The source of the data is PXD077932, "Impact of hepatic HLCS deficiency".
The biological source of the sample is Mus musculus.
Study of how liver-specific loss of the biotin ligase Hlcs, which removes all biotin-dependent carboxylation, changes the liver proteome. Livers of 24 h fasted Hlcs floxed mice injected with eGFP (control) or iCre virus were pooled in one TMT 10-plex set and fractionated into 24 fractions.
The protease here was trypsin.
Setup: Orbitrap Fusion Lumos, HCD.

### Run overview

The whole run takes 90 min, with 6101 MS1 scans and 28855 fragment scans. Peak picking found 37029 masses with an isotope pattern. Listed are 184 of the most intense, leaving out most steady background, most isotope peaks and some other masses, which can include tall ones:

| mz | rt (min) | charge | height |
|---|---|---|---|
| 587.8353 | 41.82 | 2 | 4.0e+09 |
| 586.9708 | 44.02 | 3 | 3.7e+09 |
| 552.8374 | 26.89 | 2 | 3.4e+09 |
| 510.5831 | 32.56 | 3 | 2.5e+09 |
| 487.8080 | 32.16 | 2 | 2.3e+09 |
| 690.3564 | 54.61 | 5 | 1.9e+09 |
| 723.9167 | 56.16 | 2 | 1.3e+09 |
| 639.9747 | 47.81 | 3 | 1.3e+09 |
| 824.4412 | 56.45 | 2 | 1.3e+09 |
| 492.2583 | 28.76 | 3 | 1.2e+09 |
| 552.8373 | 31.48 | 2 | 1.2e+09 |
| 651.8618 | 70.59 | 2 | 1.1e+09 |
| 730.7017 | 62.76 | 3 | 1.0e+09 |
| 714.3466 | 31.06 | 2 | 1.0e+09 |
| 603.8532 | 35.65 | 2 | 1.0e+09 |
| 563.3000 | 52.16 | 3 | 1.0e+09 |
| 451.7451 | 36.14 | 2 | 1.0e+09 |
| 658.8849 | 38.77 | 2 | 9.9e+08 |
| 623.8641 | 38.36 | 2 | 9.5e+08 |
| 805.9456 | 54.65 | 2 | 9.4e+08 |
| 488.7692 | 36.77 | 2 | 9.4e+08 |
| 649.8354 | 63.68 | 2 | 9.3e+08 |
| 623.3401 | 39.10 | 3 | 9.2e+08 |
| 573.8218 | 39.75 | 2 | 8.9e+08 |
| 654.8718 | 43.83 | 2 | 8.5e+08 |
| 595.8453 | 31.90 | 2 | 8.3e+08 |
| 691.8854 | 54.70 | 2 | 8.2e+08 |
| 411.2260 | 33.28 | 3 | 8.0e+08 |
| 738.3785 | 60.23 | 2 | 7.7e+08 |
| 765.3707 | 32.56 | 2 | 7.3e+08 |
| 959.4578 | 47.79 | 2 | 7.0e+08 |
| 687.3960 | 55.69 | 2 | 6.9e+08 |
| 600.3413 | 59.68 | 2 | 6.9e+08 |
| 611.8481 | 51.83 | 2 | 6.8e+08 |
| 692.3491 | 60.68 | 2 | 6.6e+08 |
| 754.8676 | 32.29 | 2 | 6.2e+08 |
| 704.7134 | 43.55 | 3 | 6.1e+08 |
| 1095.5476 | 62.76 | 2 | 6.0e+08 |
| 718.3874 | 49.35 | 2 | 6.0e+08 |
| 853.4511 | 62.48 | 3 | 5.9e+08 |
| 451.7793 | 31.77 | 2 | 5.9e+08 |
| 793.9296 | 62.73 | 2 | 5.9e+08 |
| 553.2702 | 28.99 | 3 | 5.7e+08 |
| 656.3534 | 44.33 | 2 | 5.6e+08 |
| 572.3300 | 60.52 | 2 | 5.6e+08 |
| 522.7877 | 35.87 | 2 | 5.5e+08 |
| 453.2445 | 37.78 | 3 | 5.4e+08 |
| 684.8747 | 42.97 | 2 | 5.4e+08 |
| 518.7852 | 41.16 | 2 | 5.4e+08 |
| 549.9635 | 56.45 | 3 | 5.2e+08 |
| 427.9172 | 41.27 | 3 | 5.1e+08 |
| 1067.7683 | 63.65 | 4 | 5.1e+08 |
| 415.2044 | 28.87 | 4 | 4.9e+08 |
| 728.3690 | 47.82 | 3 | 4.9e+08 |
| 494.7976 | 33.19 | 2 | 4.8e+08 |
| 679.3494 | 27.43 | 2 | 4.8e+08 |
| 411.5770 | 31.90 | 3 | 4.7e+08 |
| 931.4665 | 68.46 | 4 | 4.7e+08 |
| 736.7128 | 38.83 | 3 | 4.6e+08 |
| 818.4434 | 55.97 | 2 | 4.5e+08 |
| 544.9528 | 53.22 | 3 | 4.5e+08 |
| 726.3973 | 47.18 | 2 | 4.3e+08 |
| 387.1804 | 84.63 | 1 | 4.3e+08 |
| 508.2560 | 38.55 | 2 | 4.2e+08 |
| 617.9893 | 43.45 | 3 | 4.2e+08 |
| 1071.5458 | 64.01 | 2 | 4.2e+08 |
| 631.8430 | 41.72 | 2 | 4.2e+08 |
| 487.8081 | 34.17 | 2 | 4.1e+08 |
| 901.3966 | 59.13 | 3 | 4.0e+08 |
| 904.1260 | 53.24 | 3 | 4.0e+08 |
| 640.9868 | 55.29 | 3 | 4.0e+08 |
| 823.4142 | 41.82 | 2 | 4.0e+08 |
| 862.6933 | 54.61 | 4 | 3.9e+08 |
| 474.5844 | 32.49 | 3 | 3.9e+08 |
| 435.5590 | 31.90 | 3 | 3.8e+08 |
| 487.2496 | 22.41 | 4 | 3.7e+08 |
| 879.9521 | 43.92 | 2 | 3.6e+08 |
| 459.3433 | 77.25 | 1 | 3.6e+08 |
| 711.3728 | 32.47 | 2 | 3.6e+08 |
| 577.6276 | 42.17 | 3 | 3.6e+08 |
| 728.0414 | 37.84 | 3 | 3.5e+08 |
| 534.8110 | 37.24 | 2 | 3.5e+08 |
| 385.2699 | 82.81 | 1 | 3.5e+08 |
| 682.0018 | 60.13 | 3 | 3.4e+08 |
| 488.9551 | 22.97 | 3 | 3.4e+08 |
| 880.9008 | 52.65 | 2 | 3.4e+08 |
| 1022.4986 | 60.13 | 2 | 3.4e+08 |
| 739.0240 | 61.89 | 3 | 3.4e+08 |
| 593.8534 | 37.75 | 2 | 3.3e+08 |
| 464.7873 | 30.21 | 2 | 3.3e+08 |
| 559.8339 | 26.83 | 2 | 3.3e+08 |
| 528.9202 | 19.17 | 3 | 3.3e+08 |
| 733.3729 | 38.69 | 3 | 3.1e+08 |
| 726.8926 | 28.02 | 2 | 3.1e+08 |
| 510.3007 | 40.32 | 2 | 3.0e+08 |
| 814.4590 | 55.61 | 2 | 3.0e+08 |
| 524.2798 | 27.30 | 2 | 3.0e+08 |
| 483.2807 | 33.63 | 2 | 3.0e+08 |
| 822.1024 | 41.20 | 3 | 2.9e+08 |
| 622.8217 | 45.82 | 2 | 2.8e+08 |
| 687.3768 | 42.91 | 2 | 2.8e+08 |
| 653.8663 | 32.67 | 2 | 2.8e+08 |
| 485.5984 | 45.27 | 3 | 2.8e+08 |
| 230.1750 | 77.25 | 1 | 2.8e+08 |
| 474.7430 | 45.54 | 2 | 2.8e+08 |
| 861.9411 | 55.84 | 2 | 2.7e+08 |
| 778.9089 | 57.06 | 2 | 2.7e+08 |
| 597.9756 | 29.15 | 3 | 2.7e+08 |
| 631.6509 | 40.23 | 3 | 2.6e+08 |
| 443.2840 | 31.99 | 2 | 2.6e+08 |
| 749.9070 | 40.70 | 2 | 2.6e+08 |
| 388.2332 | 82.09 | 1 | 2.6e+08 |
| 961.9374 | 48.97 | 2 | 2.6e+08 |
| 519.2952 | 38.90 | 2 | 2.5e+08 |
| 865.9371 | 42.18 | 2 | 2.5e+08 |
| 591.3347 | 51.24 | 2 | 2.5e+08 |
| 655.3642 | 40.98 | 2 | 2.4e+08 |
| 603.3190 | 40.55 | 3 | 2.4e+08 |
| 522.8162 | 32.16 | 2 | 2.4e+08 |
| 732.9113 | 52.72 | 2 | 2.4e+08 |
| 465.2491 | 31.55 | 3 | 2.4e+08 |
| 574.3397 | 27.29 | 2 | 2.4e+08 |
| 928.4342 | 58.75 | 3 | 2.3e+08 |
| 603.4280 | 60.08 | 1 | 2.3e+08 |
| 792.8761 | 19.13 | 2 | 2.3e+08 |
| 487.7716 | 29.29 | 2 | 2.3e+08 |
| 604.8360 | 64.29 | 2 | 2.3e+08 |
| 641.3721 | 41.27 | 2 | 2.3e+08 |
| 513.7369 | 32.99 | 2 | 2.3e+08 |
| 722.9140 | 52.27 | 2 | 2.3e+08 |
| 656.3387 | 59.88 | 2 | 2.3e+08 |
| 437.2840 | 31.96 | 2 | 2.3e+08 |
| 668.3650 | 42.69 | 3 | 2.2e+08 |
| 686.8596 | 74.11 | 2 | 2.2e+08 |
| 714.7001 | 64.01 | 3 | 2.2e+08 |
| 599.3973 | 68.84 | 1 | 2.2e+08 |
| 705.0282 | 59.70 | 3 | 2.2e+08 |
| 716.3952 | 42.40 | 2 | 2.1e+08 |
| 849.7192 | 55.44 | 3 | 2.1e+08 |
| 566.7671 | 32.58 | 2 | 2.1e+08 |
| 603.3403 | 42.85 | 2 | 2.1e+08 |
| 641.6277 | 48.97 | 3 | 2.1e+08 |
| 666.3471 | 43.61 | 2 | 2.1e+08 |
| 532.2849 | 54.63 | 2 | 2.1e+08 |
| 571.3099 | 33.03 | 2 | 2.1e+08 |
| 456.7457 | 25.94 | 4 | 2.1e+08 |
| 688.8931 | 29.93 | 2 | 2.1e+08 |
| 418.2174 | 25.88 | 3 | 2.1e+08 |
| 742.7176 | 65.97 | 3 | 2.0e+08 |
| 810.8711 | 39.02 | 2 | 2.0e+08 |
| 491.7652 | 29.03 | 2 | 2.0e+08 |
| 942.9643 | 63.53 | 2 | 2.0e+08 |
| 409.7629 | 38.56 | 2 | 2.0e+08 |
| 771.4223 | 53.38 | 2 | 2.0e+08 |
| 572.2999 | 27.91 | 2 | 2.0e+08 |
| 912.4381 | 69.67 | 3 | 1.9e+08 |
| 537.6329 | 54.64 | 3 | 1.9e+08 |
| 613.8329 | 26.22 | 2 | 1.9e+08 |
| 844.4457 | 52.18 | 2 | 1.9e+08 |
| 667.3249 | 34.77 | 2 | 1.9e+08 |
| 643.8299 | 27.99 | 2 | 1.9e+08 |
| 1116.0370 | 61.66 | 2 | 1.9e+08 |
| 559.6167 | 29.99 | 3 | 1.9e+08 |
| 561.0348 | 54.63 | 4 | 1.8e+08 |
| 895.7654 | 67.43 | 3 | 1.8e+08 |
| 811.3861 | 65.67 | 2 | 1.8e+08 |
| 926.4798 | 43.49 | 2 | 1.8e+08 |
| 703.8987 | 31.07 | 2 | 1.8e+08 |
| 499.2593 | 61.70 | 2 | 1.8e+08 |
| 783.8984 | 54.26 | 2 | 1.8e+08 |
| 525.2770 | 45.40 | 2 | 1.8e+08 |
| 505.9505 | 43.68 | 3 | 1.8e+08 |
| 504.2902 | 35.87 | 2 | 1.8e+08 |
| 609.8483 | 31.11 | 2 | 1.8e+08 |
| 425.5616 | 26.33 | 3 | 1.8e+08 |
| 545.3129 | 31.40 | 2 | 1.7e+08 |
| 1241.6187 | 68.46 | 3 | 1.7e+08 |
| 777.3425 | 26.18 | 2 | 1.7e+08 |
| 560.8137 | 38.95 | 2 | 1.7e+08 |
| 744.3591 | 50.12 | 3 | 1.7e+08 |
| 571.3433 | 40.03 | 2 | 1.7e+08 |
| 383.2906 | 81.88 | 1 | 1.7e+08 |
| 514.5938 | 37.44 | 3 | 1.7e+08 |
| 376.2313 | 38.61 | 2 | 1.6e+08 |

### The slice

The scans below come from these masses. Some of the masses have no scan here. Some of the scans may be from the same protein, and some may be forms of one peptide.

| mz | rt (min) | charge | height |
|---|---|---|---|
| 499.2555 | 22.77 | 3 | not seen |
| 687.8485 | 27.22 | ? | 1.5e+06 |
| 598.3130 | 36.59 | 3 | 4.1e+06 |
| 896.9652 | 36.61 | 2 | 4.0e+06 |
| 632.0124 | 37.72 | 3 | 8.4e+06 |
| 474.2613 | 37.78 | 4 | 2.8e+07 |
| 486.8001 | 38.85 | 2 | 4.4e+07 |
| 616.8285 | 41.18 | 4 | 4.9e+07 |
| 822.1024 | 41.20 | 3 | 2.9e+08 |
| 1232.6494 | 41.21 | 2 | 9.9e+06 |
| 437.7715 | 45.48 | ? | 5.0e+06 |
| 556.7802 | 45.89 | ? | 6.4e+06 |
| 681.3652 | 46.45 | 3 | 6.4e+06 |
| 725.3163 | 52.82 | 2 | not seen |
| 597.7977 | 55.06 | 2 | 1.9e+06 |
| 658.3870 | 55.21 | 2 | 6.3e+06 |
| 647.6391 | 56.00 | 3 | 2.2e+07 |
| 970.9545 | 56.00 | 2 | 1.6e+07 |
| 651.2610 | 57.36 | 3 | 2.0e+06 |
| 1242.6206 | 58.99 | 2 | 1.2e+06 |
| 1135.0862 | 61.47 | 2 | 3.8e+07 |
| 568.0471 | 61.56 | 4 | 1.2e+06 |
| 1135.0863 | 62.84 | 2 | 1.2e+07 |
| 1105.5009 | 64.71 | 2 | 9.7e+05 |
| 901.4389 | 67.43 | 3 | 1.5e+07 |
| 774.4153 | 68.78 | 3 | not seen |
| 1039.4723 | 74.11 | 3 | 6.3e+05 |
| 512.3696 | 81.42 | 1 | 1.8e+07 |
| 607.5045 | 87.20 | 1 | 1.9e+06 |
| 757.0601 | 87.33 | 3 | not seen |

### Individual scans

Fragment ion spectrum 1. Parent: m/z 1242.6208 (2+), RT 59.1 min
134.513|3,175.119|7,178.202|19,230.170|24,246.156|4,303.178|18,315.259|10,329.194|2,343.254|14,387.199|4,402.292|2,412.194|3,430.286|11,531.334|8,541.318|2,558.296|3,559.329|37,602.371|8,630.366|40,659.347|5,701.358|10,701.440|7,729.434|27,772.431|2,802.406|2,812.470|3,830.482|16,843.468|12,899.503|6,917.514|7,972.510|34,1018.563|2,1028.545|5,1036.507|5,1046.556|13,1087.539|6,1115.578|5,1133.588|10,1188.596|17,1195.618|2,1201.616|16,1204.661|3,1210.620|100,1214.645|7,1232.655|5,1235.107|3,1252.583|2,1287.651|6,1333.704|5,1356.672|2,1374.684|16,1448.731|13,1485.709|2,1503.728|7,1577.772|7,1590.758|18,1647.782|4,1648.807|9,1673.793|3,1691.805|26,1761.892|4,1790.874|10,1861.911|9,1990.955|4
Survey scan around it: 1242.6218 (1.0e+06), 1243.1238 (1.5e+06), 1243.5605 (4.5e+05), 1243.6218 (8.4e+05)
Possible sequences: {"[+229.1629]-LSEAVTSESVTDEAITQTM[+15.9949]AR": 0.99}
Matched peaks:
mz,ion
175.119,y1
230.170,intact tag
246.156,y2
315.259,a1
329.194,y3-CH4SO
343.254,b1
402.292,a2
430.286,b2
531.334,a3
541.318,b3-H2O
558.296,y5-CH4SO
559.329,b3
602.371,a4
630.366,b4
659.347,y6-CH4SO
701.440,a5
729.434,b5
772.431,y7-CH4SO
812.470,b6-H2O
830.482,b6
843.468,y8-CH4SO
899.503,b7-H2O
917.514,b7
972.510,y9-CH4SO
1018.563,a8
1028.545,b8-H2O
1036.507,y9
1046.556,b8
1087.539,y10-CH4SO
1115.578,b9-H2O
1133.588,b9
1204.661,a10
1210.620,precursor-CH4SO 2+
1214.645,b10-H2O
1232.655,b10
1252.583,y11
1287.651,y12-CH4SO
1333.704,b11
1374.684,y13-CH4SO
1448.731,b12
1503.728,y14-CH4SO
1577.772,b13
1590.758,y15-CH4SO
1648.807,b14
1691.805,y16-CH4SO
1761.892,b15
1790.874,y17-CH4SO
1861.911,y18-CH4SO
1990.955,y19-CH4SO

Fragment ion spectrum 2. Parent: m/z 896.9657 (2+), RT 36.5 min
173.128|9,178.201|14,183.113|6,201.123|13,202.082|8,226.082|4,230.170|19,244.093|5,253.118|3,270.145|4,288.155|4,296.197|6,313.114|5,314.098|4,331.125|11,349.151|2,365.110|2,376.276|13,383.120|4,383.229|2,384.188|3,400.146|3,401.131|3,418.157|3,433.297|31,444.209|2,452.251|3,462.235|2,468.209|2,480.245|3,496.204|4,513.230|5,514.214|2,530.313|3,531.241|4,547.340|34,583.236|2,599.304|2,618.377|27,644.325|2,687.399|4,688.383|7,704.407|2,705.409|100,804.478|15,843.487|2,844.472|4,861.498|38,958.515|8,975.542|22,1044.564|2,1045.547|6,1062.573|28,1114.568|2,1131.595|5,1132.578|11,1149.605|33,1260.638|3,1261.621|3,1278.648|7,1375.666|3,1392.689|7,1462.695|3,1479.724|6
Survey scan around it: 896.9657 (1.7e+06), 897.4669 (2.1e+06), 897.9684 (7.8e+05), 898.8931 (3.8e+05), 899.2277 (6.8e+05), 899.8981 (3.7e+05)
Possible sequences: {"ISLSNESSNGVSANGK[+229.1629]": 0.99}
Matched peaks:
mz,ion
173.128,a2
183.113,b2-H2O
201.123,b2
202.082,int SN
226.082,int NE-H2O
230.170,intact tag
244.093,int NE
270.145,int SLS-H2O
288.155,int SLS
296.197,b3-H2O
313.114,int SNE-H2O
331.125,int SNE
376.276,y1
383.229,b4-H2O
418.157,int SNES
433.297,y2
444.209,int LSNE
530.313,y3-NH3
547.340,y3
618.377,y4
644.325,b6
687.399,y5-H2O
688.383,y5-NH3
705.409,y5
804.478,y6
843.487,y7-H2O
844.472,y7-NH3
861.498,y7
958.515,y8-NH3
975.542,y8
1044.564,y9-H2O
1045.547,y9-NH3
1062.573,y9
1131.595,y10-H2O
1132.578,y10-NH3
1149.605,y10
1260.638,y11-H2O
1261.621,y11-NH3
1278.648,y11
1375.666,y12-NH3
1392.689,y12
1462.695,y13-NH3
1479.724,y13

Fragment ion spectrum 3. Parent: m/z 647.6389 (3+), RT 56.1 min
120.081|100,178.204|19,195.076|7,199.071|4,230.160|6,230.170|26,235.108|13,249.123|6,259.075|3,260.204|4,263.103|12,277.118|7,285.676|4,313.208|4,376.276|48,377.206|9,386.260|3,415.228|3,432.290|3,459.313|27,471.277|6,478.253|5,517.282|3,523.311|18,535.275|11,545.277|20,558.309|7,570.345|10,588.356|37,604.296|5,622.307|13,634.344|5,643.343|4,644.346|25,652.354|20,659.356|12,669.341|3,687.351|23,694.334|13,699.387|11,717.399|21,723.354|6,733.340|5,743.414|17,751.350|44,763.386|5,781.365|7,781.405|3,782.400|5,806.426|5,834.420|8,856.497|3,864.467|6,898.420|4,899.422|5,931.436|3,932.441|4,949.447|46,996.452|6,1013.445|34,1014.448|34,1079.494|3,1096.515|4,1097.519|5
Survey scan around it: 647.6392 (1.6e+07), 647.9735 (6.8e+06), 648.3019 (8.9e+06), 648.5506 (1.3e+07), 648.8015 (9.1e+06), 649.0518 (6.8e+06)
Possible sequences: {"[+229.1629]-M[+15.9949]TGSEFDFEEM[+15.9949]K[+229.1629]": 0.99}
Matched peaks:
mz,ion
120.081,Imm-F
230.170,intact tag
376.276,y1
377.206,b1
459.313,y2-CH4SO
471.277,b3-CH4SO
478.253,b2
523.311,y2
535.275,b3
558.309,b4-CH4SO
588.356,y3-CH4SO
604.296,b4-H2O
622.307,b4
634.344,y3-H2O
652.354,y3
687.351,b5-CH4SO
717.399,y4-CH4SO
723.354,a5
733.340,b5-H2O
751.350,b5
763.386,y4-H2O
834.420,b6-CH4SO
864.467,y5-CH4SO
898.420,b6
949.447,b7-CH4SO
1013.445,b7
1014.448,b7 isotope
1096.515,b8-CH4SO
1097.519,b8-CH4SO isotope
Likely also present: [+229.1629]-DAEVVLC[+57.0215]GGTESM[+15.9949]SQSPYC[+57.0215]VR (4+), giving b3 545.277, b4 644.346, y5 694.334, b5 743.414, y6 781.365, b6 856.497, y8 996.452

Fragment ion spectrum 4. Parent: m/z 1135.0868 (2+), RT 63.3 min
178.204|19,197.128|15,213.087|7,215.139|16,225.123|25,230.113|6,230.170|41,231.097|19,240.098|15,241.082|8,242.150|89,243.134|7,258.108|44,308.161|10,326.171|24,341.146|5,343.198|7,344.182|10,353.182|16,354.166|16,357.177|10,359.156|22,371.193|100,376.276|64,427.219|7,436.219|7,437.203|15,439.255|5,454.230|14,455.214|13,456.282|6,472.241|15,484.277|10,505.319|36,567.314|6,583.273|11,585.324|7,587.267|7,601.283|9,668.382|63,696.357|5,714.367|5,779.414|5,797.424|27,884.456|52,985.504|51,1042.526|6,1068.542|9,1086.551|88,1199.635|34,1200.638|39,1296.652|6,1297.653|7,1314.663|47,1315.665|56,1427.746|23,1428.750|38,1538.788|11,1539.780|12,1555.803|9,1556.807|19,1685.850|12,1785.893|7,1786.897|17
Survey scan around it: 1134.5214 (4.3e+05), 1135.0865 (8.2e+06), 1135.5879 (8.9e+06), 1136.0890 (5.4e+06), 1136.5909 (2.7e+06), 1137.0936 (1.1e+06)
Possible sequences: {"IQEITEQLDITTSEYEK[+229.1629]": 0.99}
Matched peaks:
mz,ion
197.128,int IT-H2O
213.087,int TE-H2O
215.139,int IT
225.123,b2-NH3
230.113,int QE-CO
230.170,intact tag
231.097,int TE
240.098,int QE-H2O
242.150,b2
243.134,int EI
258.108,int QE
326.171,int EIT-H2O
341.146,int TEQ-H2O
343.198,a3
344.182,int EIT
353.182,b3-H2O
354.166,b3-NH3
357.177,int QLD
359.156,int TEQ
371.193,b3
376.276,y1
456.282,a4
472.241,int QEIT
484.277,b4
505.319,y2
567.314,b5-H2O
585.324,b5
668.382,y3
696.357,b6-H2O
714.367,b6
779.414,y4-H2O
797.424,y4
884.456,y5
985.504,y6
1068.542,y7-H2O
1086.551,y7
1199.635,y8
1200.638,y8 isotope
1296.652,y9-H2O
1297.653,y9-H2O isotope
1314.663,y9
1315.665,y9 isotope
1427.746,y10
1428.750,y10 isotope
1538.788,y11-NH3
1539.780,y11-NH3 isotope
1555.803,y11
1785.893,y13

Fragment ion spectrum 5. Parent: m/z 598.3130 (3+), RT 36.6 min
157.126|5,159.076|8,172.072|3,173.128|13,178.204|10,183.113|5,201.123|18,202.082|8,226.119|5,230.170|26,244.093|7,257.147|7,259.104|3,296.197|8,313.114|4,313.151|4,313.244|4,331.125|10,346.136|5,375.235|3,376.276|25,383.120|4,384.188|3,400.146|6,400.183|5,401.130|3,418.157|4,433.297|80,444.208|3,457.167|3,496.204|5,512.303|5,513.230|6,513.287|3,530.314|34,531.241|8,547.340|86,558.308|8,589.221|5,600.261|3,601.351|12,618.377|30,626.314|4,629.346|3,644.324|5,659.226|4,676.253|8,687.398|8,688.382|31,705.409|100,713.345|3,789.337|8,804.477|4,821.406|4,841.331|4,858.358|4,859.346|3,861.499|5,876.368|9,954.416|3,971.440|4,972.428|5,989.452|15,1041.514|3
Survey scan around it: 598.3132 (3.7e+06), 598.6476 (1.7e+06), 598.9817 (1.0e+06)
Same neutral mass as scan 2, in a different charge state and at about the same time. The peaks in common include scan 2's b6, y1, y2, y3, y4, y5, y6 and y7.
Possible sequences: {"ISLSNESSNGVSANGK[+229.1629]": 0.99}
Matched peaks:
mz,ion
159.076,int SA
172.072,int NG
173.128,a2
183.113,b2-H2O
201.123,b2
202.082,int SN
230.170,intact tag
244.093,int NE
259.104,int SNG
296.197,b3-H2O
313.114,int SNE-H2O
331.125,int SNE
346.136,int SSNG
376.276,y1
418.157,int SNES
433.297,y2
444.208,int LSNE
530.314,y3-NH3
547.340,y3
601.351,y4-NH3
618.377,y4
626.314,b6-H2O
644.324,b6
687.398,y5-H2O
688.382,y5-NH3
705.409,y5
713.345,b7-H2O
804.477,y6
861.499,y7
971.440,b10-H2O
972.428,b10-NH3
989.452,b10

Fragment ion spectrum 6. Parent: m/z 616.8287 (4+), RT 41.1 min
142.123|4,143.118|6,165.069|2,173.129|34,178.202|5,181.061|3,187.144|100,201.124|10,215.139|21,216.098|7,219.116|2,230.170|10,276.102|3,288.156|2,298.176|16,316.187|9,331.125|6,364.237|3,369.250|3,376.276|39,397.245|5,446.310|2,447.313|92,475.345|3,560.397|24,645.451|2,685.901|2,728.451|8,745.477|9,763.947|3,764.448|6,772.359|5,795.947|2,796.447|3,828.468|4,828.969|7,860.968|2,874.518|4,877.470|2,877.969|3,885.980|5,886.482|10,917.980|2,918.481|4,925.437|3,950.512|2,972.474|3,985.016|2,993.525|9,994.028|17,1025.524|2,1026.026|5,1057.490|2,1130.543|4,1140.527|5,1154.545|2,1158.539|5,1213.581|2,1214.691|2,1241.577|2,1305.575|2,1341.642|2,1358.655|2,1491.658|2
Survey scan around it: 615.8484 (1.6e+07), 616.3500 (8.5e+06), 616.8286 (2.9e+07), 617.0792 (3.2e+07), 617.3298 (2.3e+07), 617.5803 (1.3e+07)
Possible sequences: {"TITVSQDEGVRPSTTM[+15.9949]QGLAK[+229.1629]": 0.85, "TITVSQDEGVRP[+15.9949]STTMQGLAK[+229.1629]": 0.05}
The fragments leave the site open.
Matched peaks under the best match:
mz,ion
173.129,int TV-CO
187.144,a2
201.124,int TV
215.139,b2
216.098,int SQ
230.170,intact tag
276.102,int M[+15.9949]Q
288.156,int TVS
298.176,b3-H2O
316.187,b3
331.125,int SQD
376.276,y1
397.245,b4-H2O
447.313,y2
560.397,y3
728.451,y5-NH3
745.477,y5
763.947,y13-CH4SO 2+
764.448,y13-CH4SO 2+ isotope
795.947,y13 2+
796.447,y13 2+ isotope
885.980,y15-CH4SO 2+
886.482,y15-CH4SO 2+ isotope
917.980,y15 2+
918.481,y15 2+ isotope
993.525,y17-CH4SO 2+
994.028,y17-CH4SO 2+ isotope
1025.524,y17 2+
1214.691,y10-CH4SO

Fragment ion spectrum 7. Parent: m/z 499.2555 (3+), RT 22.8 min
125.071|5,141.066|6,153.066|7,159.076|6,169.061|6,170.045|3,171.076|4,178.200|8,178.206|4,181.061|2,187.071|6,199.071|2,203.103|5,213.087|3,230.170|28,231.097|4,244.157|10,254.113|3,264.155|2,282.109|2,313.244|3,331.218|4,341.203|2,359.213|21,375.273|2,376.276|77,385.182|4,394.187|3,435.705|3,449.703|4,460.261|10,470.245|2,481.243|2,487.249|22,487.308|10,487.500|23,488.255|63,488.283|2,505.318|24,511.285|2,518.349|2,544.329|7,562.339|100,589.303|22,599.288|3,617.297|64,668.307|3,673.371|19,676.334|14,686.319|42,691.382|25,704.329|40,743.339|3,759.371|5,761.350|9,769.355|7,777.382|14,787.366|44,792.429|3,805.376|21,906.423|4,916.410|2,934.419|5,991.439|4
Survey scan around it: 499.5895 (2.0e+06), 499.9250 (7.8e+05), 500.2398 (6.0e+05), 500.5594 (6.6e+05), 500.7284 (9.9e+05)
Possible sequences: {"[+229.1629]-EEESTEGEK[+229.1629]": 0.99}
Matched peaks:
mz,ion
159.076,int EG-CO
169.061,int EG-H2O
187.071,int EG
203.103,int TE-CO
213.087,int TE-H2O
230.170,intact tag
231.097,int TE
244.157,y2-H2O 2+
331.218,a1
359.213,b1
376.276,y1
460.261,a2
470.245,b2-H2O
487.308,y2-H2O
488.255,b2
505.318,y2
544.329,y3-H2O
562.339,y3
589.303,a3
599.288,b3-H2O
617.297,b3
673.371,y4-H2O
676.334,a4
686.319,b4-H2O
691.382,y4
704.329,b4
777.382,a5
787.366,b5-H2O
792.429,y5
805.376,b5
906.423,a6
916.410,b6-H2O
934.419,b6
991.439,b7

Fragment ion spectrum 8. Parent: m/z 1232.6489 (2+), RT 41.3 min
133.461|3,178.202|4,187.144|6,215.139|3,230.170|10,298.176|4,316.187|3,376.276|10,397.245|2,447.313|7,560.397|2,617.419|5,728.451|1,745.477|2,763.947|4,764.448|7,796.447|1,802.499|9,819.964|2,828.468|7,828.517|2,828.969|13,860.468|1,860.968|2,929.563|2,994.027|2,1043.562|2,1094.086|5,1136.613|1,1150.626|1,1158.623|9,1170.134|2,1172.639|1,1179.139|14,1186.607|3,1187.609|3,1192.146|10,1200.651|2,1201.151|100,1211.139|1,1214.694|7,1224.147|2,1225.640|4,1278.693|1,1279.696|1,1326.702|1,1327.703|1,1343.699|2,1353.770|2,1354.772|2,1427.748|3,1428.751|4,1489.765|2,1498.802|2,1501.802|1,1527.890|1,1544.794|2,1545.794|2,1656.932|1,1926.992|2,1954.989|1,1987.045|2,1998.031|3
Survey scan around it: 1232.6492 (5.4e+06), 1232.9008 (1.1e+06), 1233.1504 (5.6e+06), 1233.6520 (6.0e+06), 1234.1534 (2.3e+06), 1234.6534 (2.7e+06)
Same neutral mass as scan 6, at another charge and at about the same time. Recurring here: scan 6's b2, b3, y1, y2, y3 and y5.
Possible sequences: {"TITVSQDEGVRPSTTM[+15.9949]QGLAK[+229.1629]": 0.85}
Matched peaks:
mz,ion
187.144,a2
215.139,b2
230.170,intact tag
298.176,b3-H2O
316.187,b3
376.276,y1
397.245,b4-H2O
447.313,y2
560.397,y3
617.419,y4
728.451,y5-NH3
745.477,y5
828.468,y14-CH4SO 2+
828.517,y6-CH4SO
828.969,y14-CH4SO 2+ isotope
860.468,y14 2+
860.968,y14 2+ isotope
929.563,y7-CH4SO
1186.607,b11
1187.609,b11 isotope
1200.651,precursor-CH4SO 2+
1214.694,y10-CH4SO
1224.147,precursor-NH3 2+
1278.693,y10
1279.696,y10 isotope

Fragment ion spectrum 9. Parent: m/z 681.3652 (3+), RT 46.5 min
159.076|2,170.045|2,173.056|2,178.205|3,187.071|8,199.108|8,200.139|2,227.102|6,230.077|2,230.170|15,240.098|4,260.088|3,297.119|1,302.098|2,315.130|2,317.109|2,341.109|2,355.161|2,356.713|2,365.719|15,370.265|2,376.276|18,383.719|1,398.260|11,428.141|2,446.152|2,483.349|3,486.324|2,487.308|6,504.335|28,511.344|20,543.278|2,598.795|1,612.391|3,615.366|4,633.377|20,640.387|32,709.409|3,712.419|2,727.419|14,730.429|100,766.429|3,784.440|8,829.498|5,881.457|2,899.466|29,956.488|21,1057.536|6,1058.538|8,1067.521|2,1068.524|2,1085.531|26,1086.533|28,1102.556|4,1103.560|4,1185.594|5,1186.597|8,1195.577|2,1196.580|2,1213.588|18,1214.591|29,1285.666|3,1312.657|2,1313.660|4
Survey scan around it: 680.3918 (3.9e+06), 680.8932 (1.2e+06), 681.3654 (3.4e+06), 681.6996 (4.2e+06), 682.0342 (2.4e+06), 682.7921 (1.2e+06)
Possible sequences: unknown

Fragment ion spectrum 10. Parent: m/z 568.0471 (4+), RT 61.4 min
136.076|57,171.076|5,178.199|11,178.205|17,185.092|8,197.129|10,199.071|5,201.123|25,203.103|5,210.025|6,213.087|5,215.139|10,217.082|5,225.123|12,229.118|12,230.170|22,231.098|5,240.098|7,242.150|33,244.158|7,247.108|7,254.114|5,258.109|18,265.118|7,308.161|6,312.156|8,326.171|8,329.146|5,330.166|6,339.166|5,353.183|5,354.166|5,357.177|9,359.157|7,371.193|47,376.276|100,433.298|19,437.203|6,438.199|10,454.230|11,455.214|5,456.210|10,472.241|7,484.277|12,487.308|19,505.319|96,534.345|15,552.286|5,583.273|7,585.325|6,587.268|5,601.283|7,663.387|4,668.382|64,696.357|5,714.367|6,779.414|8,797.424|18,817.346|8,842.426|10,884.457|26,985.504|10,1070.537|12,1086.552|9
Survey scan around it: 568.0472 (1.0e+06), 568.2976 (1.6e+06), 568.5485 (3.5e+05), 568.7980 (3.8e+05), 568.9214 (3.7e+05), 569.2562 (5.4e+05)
Same neutral mass as scan 4, in a different charge state, but 2 min earlier. The peaks in common include scan 4's b6, y1, y2, y3, y4, y5, y6 and y7.
Possible sequences: {"IQEITEQLDITTSEYEK[+229.1629]": 0.99}
Matched peaks:
mz,ion
136.076,Imm-Y
185.092,int TT-H2O
197.129,int IT-H2O
199.071,int SE-H2O
201.123,int LD-CO
203.103,int TT
213.087,int TE-H2O
215.139,int IT
217.082,int SE
225.123,b2-NH3
229.118,int LD
230.170,intact tag
231.098,int TE
240.098,int QE-H2O
242.150,b2
244.158,y2-H2O 2+
258.109,int QE
312.156,int DIT-H2O
330.166,int DIT
353.183,b3-H2O
354.166,b3-NH3
357.177,int QLD
359.157,int TEQ
371.193,b3
376.276,y1
472.241,int QEIT
484.277,b4
487.308,y2-H2O
505.319,y2
585.325,b5
668.382,y3
696.357,b6-H2O
714.367,b6
779.414,y4-H2O
797.424,y4
842.426,b7
884.457,y5
985.504,y6
1070.537,b9
1086.552,y7

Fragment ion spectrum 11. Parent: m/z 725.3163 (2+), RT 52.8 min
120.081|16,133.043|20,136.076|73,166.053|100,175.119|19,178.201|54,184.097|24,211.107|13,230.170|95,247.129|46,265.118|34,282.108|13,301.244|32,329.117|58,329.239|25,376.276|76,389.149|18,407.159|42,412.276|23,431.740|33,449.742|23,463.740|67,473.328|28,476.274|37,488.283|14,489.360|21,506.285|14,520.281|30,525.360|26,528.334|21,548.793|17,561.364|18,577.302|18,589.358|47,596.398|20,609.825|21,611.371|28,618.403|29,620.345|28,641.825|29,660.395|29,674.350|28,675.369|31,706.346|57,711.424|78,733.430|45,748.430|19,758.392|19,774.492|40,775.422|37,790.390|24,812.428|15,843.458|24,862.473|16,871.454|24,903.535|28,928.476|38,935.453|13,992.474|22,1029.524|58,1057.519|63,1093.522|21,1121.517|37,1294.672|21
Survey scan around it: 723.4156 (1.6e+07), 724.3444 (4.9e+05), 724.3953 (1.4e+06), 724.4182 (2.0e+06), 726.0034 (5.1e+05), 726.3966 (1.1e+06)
Possible sequences: {"[+229.1629]-VM[+15.9949]IADC[+57.0215]GEYM[+15.9949]": 0.99}
Matched peaks:
mz,ion
133.043,Imm-C(cam)
136.076,Imm-Y
166.053,y1
230.170,intact tag
265.118,y2-CH4SO
301.244,a1
329.117,y2
329.239,b1
412.276,b2-CH4SO
476.274,b2
525.360,b3-CH4SO
561.364,a3
589.358,b3
596.398,b4-CH4SO
660.395,b4
711.424,b5-CH4SO
775.422,b5
871.454,b6-CH4SO
928.476,b7-CH4SO
935.453,b6
992.474,b7
1057.519,b8-CH4SO
1093.522,a8
1121.517,b8

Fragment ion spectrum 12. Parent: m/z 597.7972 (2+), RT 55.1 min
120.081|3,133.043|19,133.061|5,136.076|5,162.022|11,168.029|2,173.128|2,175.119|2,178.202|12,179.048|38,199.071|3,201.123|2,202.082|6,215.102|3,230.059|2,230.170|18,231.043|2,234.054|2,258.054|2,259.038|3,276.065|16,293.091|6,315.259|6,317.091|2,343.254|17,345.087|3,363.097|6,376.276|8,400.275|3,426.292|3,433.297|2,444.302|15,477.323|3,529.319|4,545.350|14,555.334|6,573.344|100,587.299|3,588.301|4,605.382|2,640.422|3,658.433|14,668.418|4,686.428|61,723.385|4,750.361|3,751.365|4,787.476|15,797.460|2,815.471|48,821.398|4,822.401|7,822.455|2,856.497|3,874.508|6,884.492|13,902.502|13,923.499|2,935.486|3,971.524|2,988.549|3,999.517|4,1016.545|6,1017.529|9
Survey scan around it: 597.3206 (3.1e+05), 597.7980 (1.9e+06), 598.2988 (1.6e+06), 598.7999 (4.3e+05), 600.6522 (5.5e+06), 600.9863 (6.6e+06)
Possible sequences: {"[+229.1629]-LTELESNC[+57.0215]": 0.99}
Matched peaks:
mz,ion
133.043,Imm-C(cam)
179.048,y1
202.082,int SN
230.170,intact tag
276.065,y2-NH3
293.091,y2
315.259,a1
343.254,b1
363.097,y3-NH3
426.292,b2-H2O
444.302,b2
545.350,a3
555.334,b3-H2O
573.344,b3
658.433,a4
668.418,b4-H2O
686.428,b4
787.476,a5
797.460,b5-H2O
815.471,b5
874.508,a6
884.492,b6-H2O
902.502,b6
988.549,a7
999.517,b7-NH3
1016.545,b7

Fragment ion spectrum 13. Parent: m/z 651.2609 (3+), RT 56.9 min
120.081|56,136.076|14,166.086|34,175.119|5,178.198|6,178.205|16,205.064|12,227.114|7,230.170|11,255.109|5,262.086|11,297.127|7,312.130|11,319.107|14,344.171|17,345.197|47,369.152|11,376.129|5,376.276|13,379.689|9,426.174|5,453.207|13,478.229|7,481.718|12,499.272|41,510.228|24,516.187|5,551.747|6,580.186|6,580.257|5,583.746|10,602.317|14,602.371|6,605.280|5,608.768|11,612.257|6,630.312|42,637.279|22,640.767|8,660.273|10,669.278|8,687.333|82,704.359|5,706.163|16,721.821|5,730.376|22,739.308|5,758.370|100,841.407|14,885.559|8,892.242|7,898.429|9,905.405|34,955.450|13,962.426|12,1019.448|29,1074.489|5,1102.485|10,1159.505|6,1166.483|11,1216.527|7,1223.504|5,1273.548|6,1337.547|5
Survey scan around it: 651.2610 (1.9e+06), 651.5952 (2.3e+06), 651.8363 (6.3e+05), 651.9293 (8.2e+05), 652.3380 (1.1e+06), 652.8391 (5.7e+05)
Possible sequences: {"[+229.1629]-DPGMGAM[+31.9898]GGMGGGM[+15.9949]GGGMF": 0.50, "[+229.1629]-DPGMGAMGGM[+31.9898]GGGM[+15.9949]GGGMF": 0.35}
The fragments leave the site open.
Matched peaks under the best match:
mz,ion
120.081,Imm-F
166.086,y1
205.064,int GM[+15.9949]
230.170,intact tag
262.086,int GGM[+15.9949]
297.127,y2
319.107,int GGGM[+15.9949]
345.197,b1
499.272,b3
602.317,a4
630.312,b4
687.333,b5
730.376,a6
758.370,b6
1166.483,b10
1223.504,b11
1337.547,b13

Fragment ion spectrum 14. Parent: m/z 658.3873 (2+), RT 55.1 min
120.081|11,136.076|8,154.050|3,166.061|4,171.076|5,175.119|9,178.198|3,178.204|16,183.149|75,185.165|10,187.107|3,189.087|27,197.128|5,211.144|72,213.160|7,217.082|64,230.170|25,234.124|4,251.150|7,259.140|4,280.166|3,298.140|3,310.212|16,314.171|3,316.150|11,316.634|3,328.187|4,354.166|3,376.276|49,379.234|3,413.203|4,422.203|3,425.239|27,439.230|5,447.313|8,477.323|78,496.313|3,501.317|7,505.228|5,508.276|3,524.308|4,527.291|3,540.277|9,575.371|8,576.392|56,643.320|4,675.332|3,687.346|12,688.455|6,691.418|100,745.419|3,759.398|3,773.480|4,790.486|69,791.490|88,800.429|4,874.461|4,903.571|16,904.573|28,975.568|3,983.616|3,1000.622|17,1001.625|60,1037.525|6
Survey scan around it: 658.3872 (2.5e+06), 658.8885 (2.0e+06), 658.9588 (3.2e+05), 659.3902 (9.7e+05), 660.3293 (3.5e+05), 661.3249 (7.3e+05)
Possible sequences: {"SEVPLVDVTK[+229.1629]": 0.99}
Matched peaks:
mz,ion
183.149,int PL-CO
185.165,int LV-CO
189.087,a2
197.128,int VP
211.144,int PL
213.160,int LV
217.082,b2
230.170,intact tag
298.140,b3-H2O
310.212,int VPL
314.171,int VDV
316.150,b3
328.187,int LVD
376.276,y1
413.203,b4
425.239,int PLVD
477.323,y2
508.276,b5-H2O
524.308,int PLVDV
576.392,y3
691.418,y4
790.486,y5
903.571,y6
1000.622,y7

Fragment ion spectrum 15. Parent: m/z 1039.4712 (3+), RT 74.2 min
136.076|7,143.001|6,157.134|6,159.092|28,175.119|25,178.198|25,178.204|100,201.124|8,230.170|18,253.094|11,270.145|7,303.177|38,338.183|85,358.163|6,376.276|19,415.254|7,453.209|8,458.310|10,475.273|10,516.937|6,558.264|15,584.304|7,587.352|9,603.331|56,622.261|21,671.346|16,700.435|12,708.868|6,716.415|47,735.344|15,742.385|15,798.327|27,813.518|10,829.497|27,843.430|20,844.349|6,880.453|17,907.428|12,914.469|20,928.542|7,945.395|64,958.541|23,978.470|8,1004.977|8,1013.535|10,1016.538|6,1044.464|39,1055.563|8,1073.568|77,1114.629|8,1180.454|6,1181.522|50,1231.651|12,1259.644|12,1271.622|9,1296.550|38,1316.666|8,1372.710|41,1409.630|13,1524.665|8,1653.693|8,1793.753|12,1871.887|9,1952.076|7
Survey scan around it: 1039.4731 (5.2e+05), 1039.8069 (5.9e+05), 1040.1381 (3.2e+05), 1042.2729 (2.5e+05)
Possible sequences: {"[+229.1629]-SSAQLLEDWGM[+15.9949]EDIDHVFSEEDYR": 0.99}
Matched peaks:
mz,ion
136.076,Imm-Y
159.092,Imm-W
175.119,y1
230.170,intact tag
253.094,int DH
338.183,y2
358.163,int LED
453.209,y3
475.273,b3
603.331,b4
716.415,b5
798.327,y6
829.497,b6
945.395,y7
958.541,b7
1044.464,y8
1055.563,b8-H2O
1073.568,b8
1181.522,y9
1231.651,a9
1259.644,b9
1296.550,y10
1316.666,b10
1409.630,y11
1524.665,y12
1653.693,y13
1793.753,y15-CH4SO
1871.887,b15-CH4SO

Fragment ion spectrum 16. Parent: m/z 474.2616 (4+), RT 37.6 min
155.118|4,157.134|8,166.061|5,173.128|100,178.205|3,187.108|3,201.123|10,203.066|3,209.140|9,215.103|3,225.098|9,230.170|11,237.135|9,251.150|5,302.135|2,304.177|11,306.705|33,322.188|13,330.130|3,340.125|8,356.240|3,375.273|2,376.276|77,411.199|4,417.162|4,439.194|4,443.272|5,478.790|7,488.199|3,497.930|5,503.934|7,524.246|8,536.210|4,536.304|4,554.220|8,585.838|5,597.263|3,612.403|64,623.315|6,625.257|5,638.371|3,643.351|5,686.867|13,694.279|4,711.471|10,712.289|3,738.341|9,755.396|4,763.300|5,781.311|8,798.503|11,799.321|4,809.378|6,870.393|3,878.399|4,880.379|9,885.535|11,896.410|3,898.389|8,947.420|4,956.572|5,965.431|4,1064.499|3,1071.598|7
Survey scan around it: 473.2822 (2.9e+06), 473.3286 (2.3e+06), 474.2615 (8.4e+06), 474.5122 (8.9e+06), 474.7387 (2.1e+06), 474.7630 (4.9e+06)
Possible sequences: {"TVAIHSDVDASSVHVK[+229.1629]": 0.99}
Matched peaks:
mz,ion
173.128,a2
187.108,int SV
201.123,b2
203.066,int SD
209.140,int VH-CO
215.103,int DV
225.098,int HS
230.170,intact tag
237.135,int VH
251.150,int IH
302.135,int SDV
306.705,y3 2+
322.188,int AIH
330.130,int DVD
340.125,int HSD
356.240,y4 2+
376.276,y1
411.199,int SSVH
417.162,int SDVD
439.194,int HSDV
443.272,y6 2+
478.790,y7 2+
503.934,y12 3+
536.304,y8 2+
585.838,y9 2+
612.403,y3
643.351,y10 2+
686.867,y11 2+
711.471,y4
755.396,y12 2+
798.503,y5
885.535,y6
956.572,y7
1071.598,y8

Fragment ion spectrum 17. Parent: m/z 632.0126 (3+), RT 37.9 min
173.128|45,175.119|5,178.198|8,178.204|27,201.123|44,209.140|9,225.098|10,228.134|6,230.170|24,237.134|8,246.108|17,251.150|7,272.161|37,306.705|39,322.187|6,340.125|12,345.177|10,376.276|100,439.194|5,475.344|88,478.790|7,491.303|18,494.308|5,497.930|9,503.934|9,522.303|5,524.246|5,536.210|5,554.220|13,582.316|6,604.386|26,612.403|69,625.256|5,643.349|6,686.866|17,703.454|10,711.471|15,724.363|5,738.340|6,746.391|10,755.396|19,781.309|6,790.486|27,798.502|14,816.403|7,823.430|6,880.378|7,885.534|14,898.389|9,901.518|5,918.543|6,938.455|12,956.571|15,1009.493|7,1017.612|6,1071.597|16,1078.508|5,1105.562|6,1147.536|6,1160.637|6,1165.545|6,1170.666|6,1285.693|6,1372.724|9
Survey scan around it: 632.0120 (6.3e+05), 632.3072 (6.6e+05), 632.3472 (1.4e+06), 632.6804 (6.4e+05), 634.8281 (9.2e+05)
The same neutral mass as scan 16, at another charge and at about the same time. The peaks in common include scan 16's y5, y6, y7, y7 2+, y8, y10 2+, y11 2+ and y12 2+.
Possible sequences: {"TVAIHSDVDASSVHVK[+229.1629]": 0.99}
Matched peaks:
mz,ion
173.128,a2
201.123,b2
209.140,int VH-CO
225.098,int HS
230.170,intact tag
237.134,int VH
246.108,int ASS
251.150,int IH
272.161,b3
306.705,y3 2+
322.187,int AIH
340.125,int HSD
345.177,int ASSV
376.276,y1
439.194,int HSDV
475.344,y2
478.790,y7 2+
494.308,a5
522.303,b5
612.403,y3
643.349,y10 2+
686.866,y11 2+
711.471,y4
724.363,b7
746.391,y12-H2O 2+
755.396,y12 2+
798.502,y5
823.430,b8
885.534,y6
938.455,b9
956.571,y7
1009.493,b10
1071.597,y8
1078.508,b11-H2O
1165.545,b12-H2O
1170.666,y9
1285.693,y10
1372.724,y11

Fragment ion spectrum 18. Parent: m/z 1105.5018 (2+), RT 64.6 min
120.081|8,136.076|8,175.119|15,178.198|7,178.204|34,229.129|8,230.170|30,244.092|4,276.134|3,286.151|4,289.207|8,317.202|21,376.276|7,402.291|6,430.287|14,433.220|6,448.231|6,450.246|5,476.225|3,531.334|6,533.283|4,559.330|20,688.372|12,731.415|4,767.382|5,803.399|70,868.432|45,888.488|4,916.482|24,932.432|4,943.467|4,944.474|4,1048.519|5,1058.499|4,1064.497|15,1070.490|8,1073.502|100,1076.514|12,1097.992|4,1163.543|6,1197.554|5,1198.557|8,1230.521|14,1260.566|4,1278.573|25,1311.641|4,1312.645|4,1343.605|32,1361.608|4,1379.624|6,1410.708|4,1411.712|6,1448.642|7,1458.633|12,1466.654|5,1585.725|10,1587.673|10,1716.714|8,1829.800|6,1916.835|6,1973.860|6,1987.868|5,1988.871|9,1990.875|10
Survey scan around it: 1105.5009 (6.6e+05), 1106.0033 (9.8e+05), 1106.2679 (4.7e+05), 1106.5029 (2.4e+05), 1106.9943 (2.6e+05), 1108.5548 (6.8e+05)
Possible sequences: {"[+229.1629]-SLEEDIC[+57.0215]SDTSFM[+15.9949]FQR": 0.99}
Matched peaks:
mz,ion
120.081,Imm-F
175.119,y1
230.170,intact tag
286.151,y2-NH3
289.207,a1
317.202,b1
402.291,a2
430.287,b2
433.220,y3-NH3
450.246,y3
531.334,a3
533.283,y4-CH4SO
559.330,b3
688.372,b4
767.382,y6-CH4SO
803.399,b5
868.432,y7-CH4SO
888.488,a6
916.482,b6
932.432,y7
1048.519,a7
1058.499,b7-H2O
1070.490,y9-CH4SO
1073.502,precursor-CH4SO 2+
1076.514,b7
1163.543,b8
1230.521,y10-CH4SO
1260.566,b9-H2O
1278.573,b9
1343.605,y11-CH4SO
1361.608,b10-H2O
1379.624,b10
1448.642,b11-H2O
1458.633,y12-CH4SO
1466.654,b11
1587.673,y13-CH4SO
1716.714,y14-CH4SO
1829.800,y15-CH4SO

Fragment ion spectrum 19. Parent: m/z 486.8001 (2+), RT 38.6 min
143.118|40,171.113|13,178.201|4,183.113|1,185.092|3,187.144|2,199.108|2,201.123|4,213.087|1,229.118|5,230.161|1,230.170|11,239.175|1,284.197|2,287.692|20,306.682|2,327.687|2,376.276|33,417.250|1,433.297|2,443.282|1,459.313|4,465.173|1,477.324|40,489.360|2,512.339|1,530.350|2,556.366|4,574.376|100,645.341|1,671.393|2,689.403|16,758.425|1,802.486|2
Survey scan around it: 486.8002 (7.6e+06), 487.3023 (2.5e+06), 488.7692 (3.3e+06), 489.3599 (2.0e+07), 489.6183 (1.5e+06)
Possible sequences: {"GIIDPTK[+229.1629]": 0.98}
Matched peaks:
mz,ion
143.118,a2
171.113,b2
185.092,int DP-CO
199.108,int PT
201.123,int ID-CO
213.087,int DP
229.118,int ID
230.170,intact tag
284.197,b3
376.276,y1
459.313,y2-H2O
477.324,y2
556.366,y3-H2O
574.376,y3
671.393,y4-H2O
689.403,y4
802.486,y5

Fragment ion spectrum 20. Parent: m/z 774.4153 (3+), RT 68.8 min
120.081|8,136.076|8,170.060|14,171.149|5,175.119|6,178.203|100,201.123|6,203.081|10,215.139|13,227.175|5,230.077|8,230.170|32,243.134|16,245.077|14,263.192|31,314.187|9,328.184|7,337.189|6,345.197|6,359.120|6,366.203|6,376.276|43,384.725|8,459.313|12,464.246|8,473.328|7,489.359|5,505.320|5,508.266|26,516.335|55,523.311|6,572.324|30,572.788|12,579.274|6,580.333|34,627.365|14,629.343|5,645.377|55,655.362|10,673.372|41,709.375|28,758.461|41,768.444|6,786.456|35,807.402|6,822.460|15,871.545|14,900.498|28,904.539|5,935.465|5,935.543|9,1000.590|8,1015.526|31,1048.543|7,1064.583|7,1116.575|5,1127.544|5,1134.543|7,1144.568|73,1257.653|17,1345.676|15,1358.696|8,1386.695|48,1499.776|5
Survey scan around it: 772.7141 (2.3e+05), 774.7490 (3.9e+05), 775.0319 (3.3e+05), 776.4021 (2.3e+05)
Possible sequences: {"[+229.1629]-DGK[+42.0106]TLNDELEIIEGM[+15.9949]K[+229.1629]": 0.90}
Matched peaks:
mz,ion
215.139,int TL
227.175,int II
230.077,int ND
230.170,intact tag
243.134,int EL
245.077,int DE
328.184,b4-H2O 2+
337.189,b4 2+
345.197,b1
359.120,int NDE
376.276,y1
384.725,b5-H2O 2+
459.313,y2-CH4SO
508.266,b7 2+
516.335,y3-CH4SO
523.311,y2
572.324,b3
572.788,b8 2+
580.333,y3
645.377,a4
655.362,b4-H2O
673.372,b4
709.375,y4
758.461,a5
768.444,b5-H2O
786.456,b5
822.460,y5
871.545,y6-CH4SO
900.498,b6
935.543,y6
1000.590,y7-CH4SO
1015.526,b7
1064.583,y7
1116.575,a8
1127.544,b8-NH3
1144.568,b8
1257.653,b9
1358.696,a10
1386.695,b10
1499.776,b11

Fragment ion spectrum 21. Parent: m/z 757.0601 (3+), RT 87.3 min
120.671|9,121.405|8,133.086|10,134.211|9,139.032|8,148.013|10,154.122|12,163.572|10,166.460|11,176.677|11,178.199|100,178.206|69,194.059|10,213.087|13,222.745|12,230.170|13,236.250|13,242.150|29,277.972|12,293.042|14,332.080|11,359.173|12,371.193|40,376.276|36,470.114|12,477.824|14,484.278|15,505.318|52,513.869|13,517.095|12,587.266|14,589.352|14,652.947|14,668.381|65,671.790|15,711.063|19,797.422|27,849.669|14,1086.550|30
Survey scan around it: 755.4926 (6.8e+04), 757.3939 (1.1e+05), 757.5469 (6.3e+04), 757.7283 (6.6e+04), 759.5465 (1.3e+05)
The same neutral mass as scan 4, in a different charge state, but 24 min later. The peaks in common include that scan's b2, b3, b4, y1, y2, y3, y4 and y7.
Possible sequences: {"IQEITEQLDITTSEYEK[+229.1629]": 0.99}
Matched peaks:
mz,ion
230.170,intact tag
242.150,b2
371.193,b3
376.276,y1
484.278,b4
505.318,y2
668.381,y3
797.422,y4
1086.550,y7

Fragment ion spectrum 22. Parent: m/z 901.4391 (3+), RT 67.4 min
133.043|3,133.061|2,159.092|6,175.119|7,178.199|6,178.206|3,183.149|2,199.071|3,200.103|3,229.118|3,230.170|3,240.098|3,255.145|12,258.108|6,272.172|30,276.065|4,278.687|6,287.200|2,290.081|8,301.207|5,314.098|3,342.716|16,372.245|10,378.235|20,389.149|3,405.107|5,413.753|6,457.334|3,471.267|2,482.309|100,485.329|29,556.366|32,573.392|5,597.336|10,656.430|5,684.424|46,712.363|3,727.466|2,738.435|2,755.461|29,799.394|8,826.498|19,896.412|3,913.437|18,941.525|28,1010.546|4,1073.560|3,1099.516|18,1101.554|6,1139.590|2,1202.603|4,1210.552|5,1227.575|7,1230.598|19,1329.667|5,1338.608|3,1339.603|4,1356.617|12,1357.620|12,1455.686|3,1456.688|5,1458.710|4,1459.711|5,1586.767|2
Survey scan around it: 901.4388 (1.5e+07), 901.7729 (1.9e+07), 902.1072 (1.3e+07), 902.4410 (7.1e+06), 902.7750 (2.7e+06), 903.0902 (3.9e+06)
Possible sequences: unidentified

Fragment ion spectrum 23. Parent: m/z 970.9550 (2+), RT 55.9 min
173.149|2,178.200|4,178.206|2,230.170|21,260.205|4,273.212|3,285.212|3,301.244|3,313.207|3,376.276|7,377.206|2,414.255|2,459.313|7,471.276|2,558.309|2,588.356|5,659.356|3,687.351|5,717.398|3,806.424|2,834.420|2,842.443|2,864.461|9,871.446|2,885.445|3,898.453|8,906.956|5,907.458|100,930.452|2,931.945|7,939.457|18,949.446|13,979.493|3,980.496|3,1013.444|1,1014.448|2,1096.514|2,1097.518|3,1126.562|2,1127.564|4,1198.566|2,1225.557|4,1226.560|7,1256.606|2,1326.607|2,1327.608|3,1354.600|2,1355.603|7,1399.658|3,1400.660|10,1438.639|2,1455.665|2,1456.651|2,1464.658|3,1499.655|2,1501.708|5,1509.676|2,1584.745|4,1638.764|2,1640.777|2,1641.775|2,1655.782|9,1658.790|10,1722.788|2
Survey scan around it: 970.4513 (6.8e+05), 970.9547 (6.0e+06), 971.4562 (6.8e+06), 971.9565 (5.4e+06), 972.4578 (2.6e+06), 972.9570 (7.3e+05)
The same neutral mass as scan 3, at another charge and at about the same time. The peaks in common include scan 3's b1, b7 and y1.
Possible sequences: {"[+229.1629]-M[+15.9949]TGSEFDFEEM[+15.9949]K[+229.1629]": 0.90}
Matched peaks:
mz,ion
230.170,intact tag
376.276,y1
377.206,b1
414.255,b2-CH4SO
459.313,y2-CH4SO
471.276,b3-CH4SO
558.309,b4-CH4SO
588.356,y3-CH4SO
687.351,b5-CH4SO
717.398,y4-CH4SO
834.420,b6-CH4SO
864.461,y5-CH4SO
949.446,b7-CH4SO
979.493,y6-CH4SO
980.496,y6-CH4SO isotope
1013.444,b7
1014.448,b7 isotope
1096.514,b8-CH4SO
1097.518,b8-CH4SO isotope
1126.562,y7-CH4SO
1225.557,b9-CH4SO
1354.600,b10-CH4SO
1399.658,y10-CH4SO

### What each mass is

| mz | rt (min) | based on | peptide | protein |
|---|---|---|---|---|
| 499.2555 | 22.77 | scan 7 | [+229.1629]-EEESTEGEK[+229.1629] | Chd4 |
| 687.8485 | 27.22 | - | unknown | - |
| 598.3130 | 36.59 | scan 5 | ISLSNESSNGVSANGK[+229.1629] | Pygl |
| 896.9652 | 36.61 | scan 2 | ISLSNESSNGVSANGK[+229.1629] | Pygl |
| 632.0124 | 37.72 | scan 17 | TVAIHSDVDASSVHVK[+229.1629] | Pcca |
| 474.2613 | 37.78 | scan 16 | TVAIHSDVDASSVHVK[+229.1629] | Pcca |
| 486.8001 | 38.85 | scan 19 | GIIDPTK[+229.1629] | Hspd1 (or a close relative) |
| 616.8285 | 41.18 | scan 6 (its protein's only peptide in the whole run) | TITVSQDEGVRPSTTM[+15.9949]QGLAK[+229.1629] (site uncertain) | Acaa1a (or a close relative) (rests on one peptide) |
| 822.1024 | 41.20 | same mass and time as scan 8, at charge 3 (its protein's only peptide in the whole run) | TITVSQDEGVRPSTTM[+15.9949]QGLAK[+229.1629] | Acaa1a (or a close relative) (rests on one peptide) |
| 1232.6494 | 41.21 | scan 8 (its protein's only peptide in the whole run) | TITVSQDEGVRPSTTM[+15.9949]QGLAK[+229.1629] | Acaa1a (or a close relative) (rests on one peptide) |
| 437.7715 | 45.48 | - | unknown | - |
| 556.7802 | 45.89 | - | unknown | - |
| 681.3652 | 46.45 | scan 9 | unknown | - |
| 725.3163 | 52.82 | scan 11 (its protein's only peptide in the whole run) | [+229.1629]-VM[+15.9949]IADC[+57.0215]GEYM[+15.9949] | Ppie (rests on one peptide) |
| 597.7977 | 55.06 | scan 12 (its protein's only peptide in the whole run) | [+229.1629]-LTELESNC[+57.0215] | Slc6a13 (rests on one peptide) |
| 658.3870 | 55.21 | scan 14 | SEVPLVDVTK[+229.1629] | Myo1b |
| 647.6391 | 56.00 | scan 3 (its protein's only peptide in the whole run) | [+229.1629]-M[+15.9949]TGSEFDFEEM[+15.9949]K[+229.1629] | Gdi2 (rests on one peptide) |
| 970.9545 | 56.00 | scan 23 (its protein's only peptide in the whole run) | [+229.1629]-M[+15.9949]TGSEFDFEEM[+15.9949]K[+229.1629] | Gdi2 (rests on one peptide) |
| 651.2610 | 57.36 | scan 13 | [+229.1629]-DPGMGAM[+31.9898]GGMGGGM[+15.9949]GGGMF (site uncertain) | Hspd1 |
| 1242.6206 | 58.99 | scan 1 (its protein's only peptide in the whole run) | [+229.1629]-LSEAVTSESVTDEAITQTM[+15.9949]AR | Thnsl2 (rests on one peptide) |
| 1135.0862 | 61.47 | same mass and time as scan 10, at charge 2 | IQEITEQLDITTSEYEK[+229.1629] | Hspd1 |
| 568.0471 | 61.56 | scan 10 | IQEITEQLDITTSEYEK[+229.1629] | Hspd1 |
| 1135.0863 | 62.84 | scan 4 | IQEITEQLDITTSEYEK[+229.1629] | Hspd1 |
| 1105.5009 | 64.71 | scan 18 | [+229.1629]-SLEEDIC[+57.0215]SDTSFM[+15.9949]FQR | Anxa4 |
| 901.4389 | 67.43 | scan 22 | unknown | - |
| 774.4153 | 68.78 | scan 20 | [+229.1629]-DGK[+42.0106]TLNDELEIIEGM[+15.9949]K[+229.1629] | Hspd1 |
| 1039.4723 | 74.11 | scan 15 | [+229.1629]-SSAQLLEDWGM[+15.9949]EDIDHVFSEEDYR | Chd4 |
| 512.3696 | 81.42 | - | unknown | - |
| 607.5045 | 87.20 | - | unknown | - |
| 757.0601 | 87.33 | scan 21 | IQEITEQLDITTSEYEK[+229.1629] | Hspd1 |

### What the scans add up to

- Scans 4, 10, 13, 19, 20 and 21: 4 peptides of 60 kDa heat shock protein, mitochondrial (Hspd1, P63038). These scans cover residues 203-218, 371-387, 517-523 and 555-573 of its 573 residues. 1 of the peptides could also come from a close relative.
- Scans 7 and 15: 2 peptides of Chromodomain-helicase-DNA-binding protein 4 (Chd4, Q6PDQ2). These scans cover residues 143-166 and 1566-1574 of its 1915 residues.